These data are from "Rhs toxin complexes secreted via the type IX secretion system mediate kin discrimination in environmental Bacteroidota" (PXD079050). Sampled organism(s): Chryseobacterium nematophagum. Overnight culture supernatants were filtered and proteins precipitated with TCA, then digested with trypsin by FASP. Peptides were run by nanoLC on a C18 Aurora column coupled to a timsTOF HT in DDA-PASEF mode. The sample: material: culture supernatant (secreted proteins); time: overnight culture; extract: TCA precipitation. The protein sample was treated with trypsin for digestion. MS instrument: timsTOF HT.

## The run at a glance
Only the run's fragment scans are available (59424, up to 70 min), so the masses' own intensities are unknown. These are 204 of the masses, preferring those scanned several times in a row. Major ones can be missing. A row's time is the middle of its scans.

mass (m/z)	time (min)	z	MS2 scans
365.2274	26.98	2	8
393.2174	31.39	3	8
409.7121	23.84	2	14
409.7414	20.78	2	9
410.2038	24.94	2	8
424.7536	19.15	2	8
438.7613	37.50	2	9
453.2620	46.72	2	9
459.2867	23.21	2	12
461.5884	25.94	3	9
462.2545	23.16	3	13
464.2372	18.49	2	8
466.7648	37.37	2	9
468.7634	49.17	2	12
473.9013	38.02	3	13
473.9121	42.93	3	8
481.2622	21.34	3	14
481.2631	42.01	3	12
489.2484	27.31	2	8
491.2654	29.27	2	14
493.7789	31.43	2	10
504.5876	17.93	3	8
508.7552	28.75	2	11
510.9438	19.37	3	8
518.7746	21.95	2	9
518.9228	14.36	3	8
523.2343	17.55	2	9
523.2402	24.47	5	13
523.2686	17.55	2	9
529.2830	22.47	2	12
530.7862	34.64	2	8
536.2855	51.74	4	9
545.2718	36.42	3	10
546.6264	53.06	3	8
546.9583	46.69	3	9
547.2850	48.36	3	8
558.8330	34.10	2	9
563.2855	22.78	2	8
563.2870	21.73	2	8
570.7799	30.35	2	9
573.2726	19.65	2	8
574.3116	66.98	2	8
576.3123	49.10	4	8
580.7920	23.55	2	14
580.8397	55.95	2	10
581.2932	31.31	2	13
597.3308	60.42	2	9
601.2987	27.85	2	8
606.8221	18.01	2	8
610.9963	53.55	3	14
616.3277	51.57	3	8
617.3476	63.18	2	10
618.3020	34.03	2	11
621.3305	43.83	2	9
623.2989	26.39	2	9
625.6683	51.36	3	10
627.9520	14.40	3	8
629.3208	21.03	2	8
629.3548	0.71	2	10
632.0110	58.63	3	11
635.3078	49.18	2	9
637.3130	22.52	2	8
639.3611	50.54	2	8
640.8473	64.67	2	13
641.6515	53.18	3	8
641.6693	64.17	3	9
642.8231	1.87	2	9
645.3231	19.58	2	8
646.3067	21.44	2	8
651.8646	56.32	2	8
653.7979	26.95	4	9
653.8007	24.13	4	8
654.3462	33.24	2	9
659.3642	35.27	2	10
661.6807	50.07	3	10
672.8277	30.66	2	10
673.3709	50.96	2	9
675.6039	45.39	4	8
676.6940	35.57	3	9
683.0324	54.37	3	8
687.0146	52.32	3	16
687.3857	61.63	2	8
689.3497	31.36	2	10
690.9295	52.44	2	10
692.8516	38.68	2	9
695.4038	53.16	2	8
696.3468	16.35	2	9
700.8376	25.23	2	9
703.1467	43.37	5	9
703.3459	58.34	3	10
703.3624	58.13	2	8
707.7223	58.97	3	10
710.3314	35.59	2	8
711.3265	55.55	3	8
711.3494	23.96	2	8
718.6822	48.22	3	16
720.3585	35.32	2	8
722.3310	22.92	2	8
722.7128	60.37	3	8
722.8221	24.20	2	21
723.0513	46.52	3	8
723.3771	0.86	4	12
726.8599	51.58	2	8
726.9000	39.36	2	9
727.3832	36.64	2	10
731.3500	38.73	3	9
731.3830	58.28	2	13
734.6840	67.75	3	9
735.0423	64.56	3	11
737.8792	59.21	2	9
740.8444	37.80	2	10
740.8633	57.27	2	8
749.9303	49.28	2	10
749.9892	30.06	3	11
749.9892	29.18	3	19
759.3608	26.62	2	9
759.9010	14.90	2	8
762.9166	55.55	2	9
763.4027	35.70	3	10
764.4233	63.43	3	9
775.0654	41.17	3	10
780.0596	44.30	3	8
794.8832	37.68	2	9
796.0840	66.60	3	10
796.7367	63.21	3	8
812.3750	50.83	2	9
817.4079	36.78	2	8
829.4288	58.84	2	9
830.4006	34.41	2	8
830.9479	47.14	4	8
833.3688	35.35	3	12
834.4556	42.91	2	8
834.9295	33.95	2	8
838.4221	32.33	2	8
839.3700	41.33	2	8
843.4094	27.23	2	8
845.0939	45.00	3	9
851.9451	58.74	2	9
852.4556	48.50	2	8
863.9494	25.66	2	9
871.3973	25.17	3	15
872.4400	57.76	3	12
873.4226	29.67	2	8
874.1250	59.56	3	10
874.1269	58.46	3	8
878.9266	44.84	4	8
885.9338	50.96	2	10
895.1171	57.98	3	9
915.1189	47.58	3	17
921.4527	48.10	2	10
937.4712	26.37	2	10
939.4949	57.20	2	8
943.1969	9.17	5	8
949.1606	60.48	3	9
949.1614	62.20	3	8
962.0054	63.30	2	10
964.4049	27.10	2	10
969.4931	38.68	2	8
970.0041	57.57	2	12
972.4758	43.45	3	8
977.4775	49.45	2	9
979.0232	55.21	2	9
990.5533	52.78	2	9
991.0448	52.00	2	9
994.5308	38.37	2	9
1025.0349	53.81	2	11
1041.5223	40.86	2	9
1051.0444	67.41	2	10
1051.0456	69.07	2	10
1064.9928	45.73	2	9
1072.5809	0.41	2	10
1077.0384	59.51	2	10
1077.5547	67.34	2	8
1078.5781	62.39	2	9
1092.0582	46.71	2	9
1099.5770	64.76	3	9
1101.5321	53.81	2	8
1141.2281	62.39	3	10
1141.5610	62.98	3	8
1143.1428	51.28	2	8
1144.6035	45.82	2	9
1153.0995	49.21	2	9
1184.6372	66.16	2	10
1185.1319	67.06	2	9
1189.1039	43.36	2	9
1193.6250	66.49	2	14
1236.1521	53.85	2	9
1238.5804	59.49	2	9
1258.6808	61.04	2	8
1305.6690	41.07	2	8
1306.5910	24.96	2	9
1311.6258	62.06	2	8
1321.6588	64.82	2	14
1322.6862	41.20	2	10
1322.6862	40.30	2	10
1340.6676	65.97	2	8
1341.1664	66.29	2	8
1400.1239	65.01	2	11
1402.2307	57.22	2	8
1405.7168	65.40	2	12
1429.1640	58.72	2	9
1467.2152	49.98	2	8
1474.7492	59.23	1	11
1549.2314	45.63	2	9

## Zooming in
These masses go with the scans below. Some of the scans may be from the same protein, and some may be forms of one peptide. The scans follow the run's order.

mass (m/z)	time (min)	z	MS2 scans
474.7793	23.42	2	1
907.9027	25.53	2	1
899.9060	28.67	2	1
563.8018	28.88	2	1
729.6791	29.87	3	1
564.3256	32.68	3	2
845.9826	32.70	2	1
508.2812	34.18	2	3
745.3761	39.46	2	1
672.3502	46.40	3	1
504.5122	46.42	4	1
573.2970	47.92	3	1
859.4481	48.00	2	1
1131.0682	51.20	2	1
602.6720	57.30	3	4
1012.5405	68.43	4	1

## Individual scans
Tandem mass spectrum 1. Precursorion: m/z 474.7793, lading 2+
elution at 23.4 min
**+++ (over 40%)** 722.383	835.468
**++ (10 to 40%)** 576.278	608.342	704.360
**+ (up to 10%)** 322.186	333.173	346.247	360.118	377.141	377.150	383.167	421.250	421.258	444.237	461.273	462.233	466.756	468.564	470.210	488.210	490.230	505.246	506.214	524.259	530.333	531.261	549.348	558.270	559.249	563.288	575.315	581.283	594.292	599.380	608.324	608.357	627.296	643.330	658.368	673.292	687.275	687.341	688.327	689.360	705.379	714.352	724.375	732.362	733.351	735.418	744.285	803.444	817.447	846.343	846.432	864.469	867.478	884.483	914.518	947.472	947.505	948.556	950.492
Suggested sequence: IINFDKAK
Match probability: 0.95
Peaks accounted for: 346.247 y3; 461.273 y4; 608.342 y5; 722.383 y6; 835.468 y7; 948.556 p; 462.233 int. FDKA; 490.230 int. INFD

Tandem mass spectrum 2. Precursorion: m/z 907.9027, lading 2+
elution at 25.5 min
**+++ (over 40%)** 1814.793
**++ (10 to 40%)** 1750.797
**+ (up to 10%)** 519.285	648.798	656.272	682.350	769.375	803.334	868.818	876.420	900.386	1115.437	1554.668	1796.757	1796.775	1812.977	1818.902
Suggested sequence: LM(+15.99)EEHFNESYAETAK
Match probability: 0.90
Peaks accounted for: 519.285 y5; 682.350 y6; 769.375 y7; 648.798 y11 2+; 1554.668 y13; 656.272 b5; 803.334 b6; 1115.437 b9-H2O; 1814.793 p

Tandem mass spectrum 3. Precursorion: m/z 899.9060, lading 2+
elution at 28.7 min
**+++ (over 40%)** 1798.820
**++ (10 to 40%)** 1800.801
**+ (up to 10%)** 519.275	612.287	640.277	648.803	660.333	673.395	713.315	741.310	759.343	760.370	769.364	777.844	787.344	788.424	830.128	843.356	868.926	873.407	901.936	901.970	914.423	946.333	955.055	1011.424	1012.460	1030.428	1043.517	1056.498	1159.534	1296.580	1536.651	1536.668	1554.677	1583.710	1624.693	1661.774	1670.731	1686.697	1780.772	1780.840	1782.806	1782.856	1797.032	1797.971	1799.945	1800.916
Compared with scan 2, this peptide measures about 15.99 Da lighter. Recurring here: that scan's y5, y7, y11 2+ and y13. Shifted by that mass: scan 2's b5 to 640.277, b6 to 787.344.
Suggested sequence: LMEEHFNESYAETAK
Match probability: 0.90
Peaks accounted for: 519.275 y5; 769.364 y7; 1012.460 y9; 1159.534 y10; 1296.580 y11; 648.803 y11 2+; 713.315 y12 2+; 1554.677 y13; 777.844 y13 2+; 843.356 y14 2+; 640.277 b5; 787.344 b6; 1030.428 b8; 1536.668 y13-H2O

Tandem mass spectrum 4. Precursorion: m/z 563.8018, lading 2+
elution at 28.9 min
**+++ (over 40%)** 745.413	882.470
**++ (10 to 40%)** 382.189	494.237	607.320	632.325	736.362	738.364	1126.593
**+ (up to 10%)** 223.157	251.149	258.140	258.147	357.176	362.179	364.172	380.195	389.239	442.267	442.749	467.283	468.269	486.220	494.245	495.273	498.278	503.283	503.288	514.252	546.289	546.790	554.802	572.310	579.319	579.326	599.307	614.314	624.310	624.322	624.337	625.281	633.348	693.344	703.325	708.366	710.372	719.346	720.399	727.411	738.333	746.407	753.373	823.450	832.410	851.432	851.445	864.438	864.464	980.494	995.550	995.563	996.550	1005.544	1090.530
Suggested sequence: MIHIENIEK
Match probability: 0.99
Peaks accounted for: 389.239 y3; 503.283 y4; 632.325 y5; 745.413 y6; 882.470 y7; 995.550 y8; 498.278 y8 2+; 382.189 b3; 495.273 b4; 624.322 b5; 738.364 b6; 851.445 b7; 980.494 b8; 258.147 y2-H2O; 614.314 y5-H2O; 727.411 y6-H2O; 864.464 y7-H2O; 467.283 a4; 823.450 a7; 554.802 p-H2O 2+; 1126.593 p; 223.157 int. IH-CO; 251.149 int. IH; 357.176 int. IEN; 380.195 int. HIE; 486.220 int. ENIE; 494.237 int. HIEN; 996.550 y8 M+1

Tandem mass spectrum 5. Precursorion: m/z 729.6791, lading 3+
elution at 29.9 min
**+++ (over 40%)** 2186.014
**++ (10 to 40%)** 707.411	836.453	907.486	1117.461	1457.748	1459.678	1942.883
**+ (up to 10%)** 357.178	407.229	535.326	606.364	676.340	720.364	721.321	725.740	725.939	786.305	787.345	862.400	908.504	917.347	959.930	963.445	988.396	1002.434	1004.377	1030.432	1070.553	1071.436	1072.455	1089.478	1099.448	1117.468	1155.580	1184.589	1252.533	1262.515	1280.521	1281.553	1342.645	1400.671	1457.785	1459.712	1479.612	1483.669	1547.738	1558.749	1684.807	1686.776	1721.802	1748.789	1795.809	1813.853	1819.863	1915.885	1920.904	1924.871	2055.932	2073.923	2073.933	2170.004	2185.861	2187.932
Against scan 3, the neutral mass is about 388.22 Da heavier. Recurring here: scan 3's b6 and b8. Shifted by that mass: scan 3's y5 to 907.486 (y8 here), y9 to 1400.671 (y12 here), y10 to 1547.738 (y13 here), y11 to 1684.807 (y14 here), y13 to 1942.883 (y16 here).
Suggested sequence: LMEEHFNESYAETAKYPK
Match probability: 0.99
Peaks accounted for: 407.229 y3; 535.326 y4; 606.364 y5; 707.411 y6; 836.453 y7; 907.486 y8; 1070.553 y9; 1400.671 y12; 1547.738 y13; 1684.807 y14; 1813.853 y15; 1942.883 y16; 2073.923 y17; 787.345 b6; 1030.432 b8; 1117.461 b9; 1280.521 b10; 1924.871 y16-H2O; 2055.932 y17-H2O; 1099.448 b9-H2O; 1262.515 b10-H2O; 1002.434 a8; 1252.533 a10

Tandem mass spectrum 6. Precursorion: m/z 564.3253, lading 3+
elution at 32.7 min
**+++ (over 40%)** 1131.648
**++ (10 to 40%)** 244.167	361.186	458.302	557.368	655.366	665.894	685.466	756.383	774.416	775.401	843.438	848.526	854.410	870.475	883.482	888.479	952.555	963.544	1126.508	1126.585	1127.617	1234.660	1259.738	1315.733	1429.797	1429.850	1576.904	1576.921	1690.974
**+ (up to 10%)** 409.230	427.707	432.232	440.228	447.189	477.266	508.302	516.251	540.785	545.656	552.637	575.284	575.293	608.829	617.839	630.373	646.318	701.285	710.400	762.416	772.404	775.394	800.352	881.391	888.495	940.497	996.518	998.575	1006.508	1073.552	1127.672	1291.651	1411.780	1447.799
Suggested sequence: GGFVAKPADYKVTIPK
Match probability: 0.99
Peaks accounted for: 244.167 y2; 458.302 y4; 557.368 y5; 685.466 y6; 848.526 y7; 963.544 y8; 1131.648 y10; 1259.738 y11; 630.373 y11 2+; 665.894 y12 2+; 1429.850 y13; 1576.904 y14; 361.186 b4; 432.232 b5; 843.438 b9; 1006.508 b10; 1447.799 b14; 710.400 b8-H2O; 608.829 b12-NH3 2+; 1429.797 b14-H2O; 447.189 int. PADY; 575.284 int. PADYK

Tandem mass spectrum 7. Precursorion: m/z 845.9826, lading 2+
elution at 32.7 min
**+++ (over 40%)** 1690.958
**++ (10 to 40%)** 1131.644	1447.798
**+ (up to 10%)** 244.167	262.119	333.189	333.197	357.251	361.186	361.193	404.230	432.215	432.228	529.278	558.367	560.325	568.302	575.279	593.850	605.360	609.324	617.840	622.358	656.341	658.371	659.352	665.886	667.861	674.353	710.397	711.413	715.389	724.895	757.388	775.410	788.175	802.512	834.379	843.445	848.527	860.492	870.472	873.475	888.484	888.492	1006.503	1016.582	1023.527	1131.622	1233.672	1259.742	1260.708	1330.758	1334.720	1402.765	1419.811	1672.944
Same neutral mass as scan 6, at another charge and at about the same time. The peaks in common include scan 6's b9, b10, b14, y2, y7, y10, y11 and y12 2+.
Suggested sequence: GGFVAKPADYKVTIPK
Match probability: 0.99
Peaks accounted for: 244.167 y2; 357.251 y3; 848.527 y7; 1131.644 y10; 1259.742 y11; 1330.758 y12; 665.886 y12 2+; 262.119 b3; 361.186 b4; 432.228 b5; 560.325 b6; 843.445 b9; 1006.503 b10; 1233.672 b12; 1334.720 b13; 667.861 b13 2+; 1447.798 b14; 1016.582 y9-H2O; 710.397 b8-H2O; 659.352 b13-NH3 2+; 715.389 b14-H2O 2+; 404.230 a5; 1419.811 a14; 1690.958 p; 674.353 int. PADYKV

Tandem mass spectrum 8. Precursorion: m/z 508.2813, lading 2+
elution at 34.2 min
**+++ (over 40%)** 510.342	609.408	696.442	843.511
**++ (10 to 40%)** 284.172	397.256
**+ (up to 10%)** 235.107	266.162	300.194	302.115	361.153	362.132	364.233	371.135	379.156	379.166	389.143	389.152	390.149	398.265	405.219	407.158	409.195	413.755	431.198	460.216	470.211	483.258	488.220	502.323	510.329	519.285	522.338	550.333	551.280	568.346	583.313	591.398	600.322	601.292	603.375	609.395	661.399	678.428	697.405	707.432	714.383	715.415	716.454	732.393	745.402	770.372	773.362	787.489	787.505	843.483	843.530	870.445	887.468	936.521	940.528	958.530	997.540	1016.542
Suggested sequence: GDFSVLLHK
Match probability: 0.99
Peaks accounted for: 284.172 y2; 397.256 y3; 510.342 y4; 609.408 y5; 696.442 y6; 843.511 y7; 958.530 y8; 407.158 b4; 732.393 b7; 266.162 y2-H2O; 678.428 y6-H2O; 940.528 y8-H2O; 302.115 b3-H2O; 389.143 b4-H2O; 488.220 b5-H2O; 714.383 b7-H2O; 235.107 int. FS; 300.194 int. SVL; 364.233 int. LLH

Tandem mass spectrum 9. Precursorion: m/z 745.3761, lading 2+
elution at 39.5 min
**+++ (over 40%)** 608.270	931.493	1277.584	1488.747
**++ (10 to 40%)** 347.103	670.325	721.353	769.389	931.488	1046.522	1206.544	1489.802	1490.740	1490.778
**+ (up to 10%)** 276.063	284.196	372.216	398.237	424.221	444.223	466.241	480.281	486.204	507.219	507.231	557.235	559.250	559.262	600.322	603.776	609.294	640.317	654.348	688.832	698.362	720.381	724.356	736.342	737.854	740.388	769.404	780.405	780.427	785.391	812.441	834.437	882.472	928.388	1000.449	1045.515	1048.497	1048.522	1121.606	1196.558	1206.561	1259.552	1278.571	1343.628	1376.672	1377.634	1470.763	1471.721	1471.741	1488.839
Suggested sequence: LVAC(+57.02)DPLITNDMK
Match probability: 0.99
Peaks accounted for: 507.219 y4; 608.270 y5; 721.353 y6; 834.437 y7; 931.493 y8; 1046.522 y9; 1206.544 y10; 603.776 y10 2+; 1277.584 y11; 688.832 y12 2+; 284.196 b3; 444.223 b4; 559.250 b5; 769.389 b7; 882.472 b8; 1343.628 b12; 276.063 int. C(+57.02)D; 347.103 int. AC(+57.02)D; 486.204 int. C(+57.02)DPL; 654.348 int. PLITND

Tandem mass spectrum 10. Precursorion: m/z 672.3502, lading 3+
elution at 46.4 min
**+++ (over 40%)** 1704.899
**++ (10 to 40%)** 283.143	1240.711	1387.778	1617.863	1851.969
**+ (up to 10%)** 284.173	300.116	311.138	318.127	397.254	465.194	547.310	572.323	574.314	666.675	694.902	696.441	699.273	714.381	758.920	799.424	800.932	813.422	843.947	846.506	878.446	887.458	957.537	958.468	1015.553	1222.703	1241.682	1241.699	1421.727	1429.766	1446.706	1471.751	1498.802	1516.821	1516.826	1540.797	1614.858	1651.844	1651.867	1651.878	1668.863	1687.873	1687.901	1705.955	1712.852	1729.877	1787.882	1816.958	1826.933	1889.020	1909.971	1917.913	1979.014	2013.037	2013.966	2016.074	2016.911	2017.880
Compared with scan 8, this peptide measures about 999.48 Da heavier. Shared peaks include that scan's y2, y3 and y6.
Suggested sequence: YFSTEFPKGDFSVLLHK
Match probability: 0.99
Peaks accounted for: 284.173 y2; 397.254 y3; 696.441 y6; 1015.553 y9; 572.323 y10 2+; 1240.711 y11; 1387.778 y12; 1516.821 y13; 758.920 y13 2+; 1617.863 y14; 1704.899 y15; 1851.969 y16; 311.138 b2; 1222.703 y11-H2O; 1498.802 y13-H2O; 800.932 y14-NH3 2+; 1687.873 y15-NH3; 843.947 y15-H2O 2+; 283.143 a2; 666.675 p-NH3 3+

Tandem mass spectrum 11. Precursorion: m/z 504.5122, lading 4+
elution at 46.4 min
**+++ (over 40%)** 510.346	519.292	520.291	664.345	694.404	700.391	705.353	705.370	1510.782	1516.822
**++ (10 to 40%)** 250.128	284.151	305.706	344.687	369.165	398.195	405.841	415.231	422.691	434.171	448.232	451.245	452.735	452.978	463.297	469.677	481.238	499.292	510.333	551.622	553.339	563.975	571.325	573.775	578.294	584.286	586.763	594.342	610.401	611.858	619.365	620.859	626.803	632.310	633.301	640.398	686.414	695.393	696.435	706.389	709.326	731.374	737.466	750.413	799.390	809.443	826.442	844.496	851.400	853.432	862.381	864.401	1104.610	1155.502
Suggested sequence: YFSTEFPKGDFSVLLHK
Match probability: 0.90
Peaks accounted for: 510.346 y4; 696.435 y6; 620.859 y11 2+; 1516.822 y13; 809.443 y14 2+; 586.763 b10 2+; 611.858 y11-H2O 2+; 750.413 y13-NH3 2+; 1155.502 b10-NH3

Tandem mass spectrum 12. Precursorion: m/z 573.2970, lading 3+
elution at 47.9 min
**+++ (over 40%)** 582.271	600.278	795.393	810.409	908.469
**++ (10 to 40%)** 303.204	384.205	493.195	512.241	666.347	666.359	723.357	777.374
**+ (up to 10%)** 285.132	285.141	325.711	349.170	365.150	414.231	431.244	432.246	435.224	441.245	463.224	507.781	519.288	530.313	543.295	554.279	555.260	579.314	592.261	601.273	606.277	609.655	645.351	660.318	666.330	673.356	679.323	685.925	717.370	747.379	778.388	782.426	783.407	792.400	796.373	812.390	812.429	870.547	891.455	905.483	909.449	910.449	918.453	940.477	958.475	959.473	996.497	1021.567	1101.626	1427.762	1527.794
Suggested sequence: HFVESPLLESFEVGK
Match probability: 0.99
Peaks accounted for: 303.204 y3; 432.246 y4; 579.314 y5; 666.347 y6; 795.393 y7; 908.469 y8; 1021.567 y9; 717.370 y13 2+; 285.132 b2; 384.205 b3; 600.278 b5; 349.170 b6 2+; 810.409 b7; 414.231 y4-H2O; 777.374 y7-H2O; 891.455 y8-NH3; 582.271 b5-H2O; 679.323 b6-H2O; 792.400 b7-H2O; 905.483 b8-H2O; 493.195 int. ESFE

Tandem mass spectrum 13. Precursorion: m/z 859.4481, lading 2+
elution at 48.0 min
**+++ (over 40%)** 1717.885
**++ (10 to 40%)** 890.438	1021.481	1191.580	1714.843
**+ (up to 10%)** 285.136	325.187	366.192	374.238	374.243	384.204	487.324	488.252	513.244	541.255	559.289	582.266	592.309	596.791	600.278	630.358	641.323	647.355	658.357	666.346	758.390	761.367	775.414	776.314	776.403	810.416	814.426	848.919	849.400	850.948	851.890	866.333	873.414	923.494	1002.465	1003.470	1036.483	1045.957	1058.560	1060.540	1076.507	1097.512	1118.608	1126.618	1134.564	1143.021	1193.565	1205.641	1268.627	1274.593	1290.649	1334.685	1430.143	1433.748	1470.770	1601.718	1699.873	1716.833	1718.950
The same neutral mass as scan 12, in a different charge state and at about the same time. Recurring here: scan 12's b2, b3, b5, b7 and y6.
Suggested sequence: HFVESPLLESFEVGK
Match probability: 0.90
Peaks accounted for: 666.346 y6; 1118.608 y10; 1205.641 y11; 1334.685 y12; 1433.748 y13; 285.136 b2; 384.204 b3; 513.244 b4; 600.278 b5; 810.416 b7; 923.494 b8; 366.192 b3-H2O; 582.266 b5-H2O; 1268.627 b11-H2O; 1717.885 p
Probable second peptide in the scan: NPIYAVPNVGVMSGIGK (2+, m/z 858.47): 325.187 b3; 374.238 y4; 488.252 b4; 559.289 b5; 592.309 y6; 658.357 b6; 1058.560 y11

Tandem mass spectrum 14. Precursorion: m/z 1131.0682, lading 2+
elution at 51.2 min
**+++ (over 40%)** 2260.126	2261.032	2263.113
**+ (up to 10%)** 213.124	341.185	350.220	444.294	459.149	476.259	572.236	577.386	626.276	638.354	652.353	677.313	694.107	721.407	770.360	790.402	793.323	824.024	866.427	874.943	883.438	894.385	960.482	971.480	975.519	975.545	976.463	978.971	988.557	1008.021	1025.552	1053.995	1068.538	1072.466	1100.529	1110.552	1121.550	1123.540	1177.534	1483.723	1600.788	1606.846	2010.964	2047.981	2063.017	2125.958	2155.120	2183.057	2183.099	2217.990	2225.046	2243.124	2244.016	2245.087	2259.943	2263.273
Suggested sequence: DDNNIVVLNADTGDIASISSVK isolated at M+1
Match probability: 0.45
Alternatives: none of these, probability 0.55
Peaks accounted for: 459.149 b4; 572.236 b5; 770.360 b7; 883.438 b8; 1068.538 b10; 866.427 b8-NH3; 1121.550 p-H2O 2+

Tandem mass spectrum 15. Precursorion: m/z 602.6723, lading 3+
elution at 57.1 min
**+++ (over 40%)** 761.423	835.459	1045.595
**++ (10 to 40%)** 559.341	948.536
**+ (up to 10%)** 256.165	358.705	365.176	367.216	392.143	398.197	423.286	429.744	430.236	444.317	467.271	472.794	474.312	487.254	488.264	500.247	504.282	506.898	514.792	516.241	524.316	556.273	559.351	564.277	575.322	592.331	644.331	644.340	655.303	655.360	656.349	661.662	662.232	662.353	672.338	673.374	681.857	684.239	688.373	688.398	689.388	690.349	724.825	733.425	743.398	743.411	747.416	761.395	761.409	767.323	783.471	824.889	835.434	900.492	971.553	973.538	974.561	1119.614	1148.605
Suggested sequence: VKFEASVPLFEDILAK
Match probability: 0.99
Peaks accounted for: 444.317 y4; 559.341 y5; 688.398 y6; 835.459 y7; 948.536 y8; 1045.595 y9; 504.282 b4; 575.322 b5; 662.353 b6; 761.423 b7; 429.744 b8 2+; 971.553 b9; 681.857 b12 2+; 514.792 y9-NH3 2+; 487.254 b4-NH3; 644.340 b6-H2O; 743.411 b7-H2O; 733.425 a7

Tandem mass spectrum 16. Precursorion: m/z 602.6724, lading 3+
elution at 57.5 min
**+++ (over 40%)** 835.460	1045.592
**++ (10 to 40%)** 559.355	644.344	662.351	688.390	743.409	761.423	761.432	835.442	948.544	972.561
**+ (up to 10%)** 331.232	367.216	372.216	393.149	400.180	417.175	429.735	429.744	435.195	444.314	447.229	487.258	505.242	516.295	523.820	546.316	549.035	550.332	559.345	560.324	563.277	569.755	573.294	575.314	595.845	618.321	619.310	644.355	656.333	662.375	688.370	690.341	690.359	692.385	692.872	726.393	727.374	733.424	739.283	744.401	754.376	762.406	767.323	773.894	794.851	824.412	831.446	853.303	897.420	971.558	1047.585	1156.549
Same precursor as scan 15 and at about the same time. Shared peaks include scan 15's b8 2+, b9, y4, y5, y6, y7, y8 and y9.
Suggested sequence: VKFEASVPLFEDILAK
Match probability: 0.99
Peaks accounted for: 331.232 y3; 444.314 y4; 559.345 y5; 688.390 y6; 835.460 y7; 948.544 y8; 1045.592 y9; 575.314 b5; 662.351 b6; 761.423 b7; 429.744 b8 2+; 971.558 b9; 487.258 b4-NH3; 644.344 b6-H2O; 743.409 b7-H2O; 744.401 b7-NH3; 733.424 a7

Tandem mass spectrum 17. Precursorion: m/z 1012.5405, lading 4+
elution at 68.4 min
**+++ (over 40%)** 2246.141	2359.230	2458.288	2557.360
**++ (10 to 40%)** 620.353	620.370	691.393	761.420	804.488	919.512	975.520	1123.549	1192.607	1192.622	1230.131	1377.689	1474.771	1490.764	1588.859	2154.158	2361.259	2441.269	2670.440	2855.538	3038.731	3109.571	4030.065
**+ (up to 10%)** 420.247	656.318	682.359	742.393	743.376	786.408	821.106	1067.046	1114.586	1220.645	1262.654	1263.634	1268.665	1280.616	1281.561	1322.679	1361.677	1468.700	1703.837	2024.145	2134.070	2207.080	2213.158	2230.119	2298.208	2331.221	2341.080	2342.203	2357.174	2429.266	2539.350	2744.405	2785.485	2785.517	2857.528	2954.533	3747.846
Suggested sequence: VKFEASVPLFEDILAKDDNNIVVLNADTGDIASISSVK
Match probability: 0.90
Peaks accounted for: 420.247 y4; 620.353 y6; 691.393 y7; 804.488 y8; 919.512 y9; 1192.607 y12; 1263.634 y13; 1377.689 y14; 1490.764 y15; 1230.131 y24 2+; 761.420 b7; 1588.859 b14; 2246.141 b20; 2359.230 b21; 2458.288 b22; 2557.360 b23; 2670.440 b24; 2855.538 b26; 786.408 b14-NH3 2+; 1114.586 b20-H2O 2+; 2342.203 b21-NH3; 2441.269 b22-NH3; 1220.645 b22-H2O 2+; 2539.350 b23-H2O; 2331.221 a21

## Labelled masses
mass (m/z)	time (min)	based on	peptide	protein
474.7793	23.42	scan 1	IINFDKAK	YceI family protein (A0A3M7L994)
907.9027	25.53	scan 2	LM(+15.99)EEHFNESYAETAK	YceI family protein (A0A3M7L994)
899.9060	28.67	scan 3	LMEEHFNESYAETAK	YceI family protein (A0A3M7L994)
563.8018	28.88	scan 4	MIHIENIEK	DUF4241 domain-containing protein (A0A3M7LF74)
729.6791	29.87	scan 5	LMEEHFNESYAETAKYPK	YceI family protein (A0A3M7L994)
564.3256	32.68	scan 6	GGFVAKPADYKVTIPK	YceI family protein (A0A3M7L994)
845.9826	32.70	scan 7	GGFVAKPADYKVTIPK	YceI family protein (A0A3M7L994)
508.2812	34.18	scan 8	GDFSVLLHK	DUF4241 domain-containing protein (A0A3M7LF74)
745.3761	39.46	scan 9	LVAC(+57.02)DPLITNDMK	DUF4241 domain-containing protein (A0A3M7LF74)
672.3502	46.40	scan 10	YFSTEFPKGDFSVLLHK	DUF4241 domain-containing protein (A0A3M7LF74)
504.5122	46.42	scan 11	YFSTEFPKGDFSVLLHK	DUF4241 domain-containing protein (A0A3M7LF74)
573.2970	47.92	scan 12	HFVESPLLESFEVGK	DUF4241 domain-containing protein (A0A3M7LF74)
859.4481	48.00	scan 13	HFVESPLLESFEVGK	DUF4241 domain-containing protein (A0A3M7LF74)
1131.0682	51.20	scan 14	DDNNIVVLNADTGDIASISSVK isolated at M+1 (only a guess)	YceI family protein (A0A3M7L994), if the peptide is right
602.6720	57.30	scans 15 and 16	VKFEASVPLFEDILAK	YceI family protein (A0A3M7L994)
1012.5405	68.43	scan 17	VKFEASVPLFEDILAKDDNNIVVLNADTGDIASISSVK	YceI family protein (A0A3M7L994)

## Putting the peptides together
- Scans 1, 2, 3, 5, 6, 7, 15, 16 and 17: 6 peptides of YceI family protein (D1632_17145, A0A3M7L994). These scans cover residues 29-66, 74-91, 98-105 and 145-160 of its 181 residues. Scan 14 may belong here too.
- Scans 4, 8, 9, 10, 11, 12 and 13: 5 peptides of DUF4241 domain-containing protein (D1632_06435, A0A3M7LF74). These scans cover residues 1-9, 14-28 and 36-65 of its 211 residues.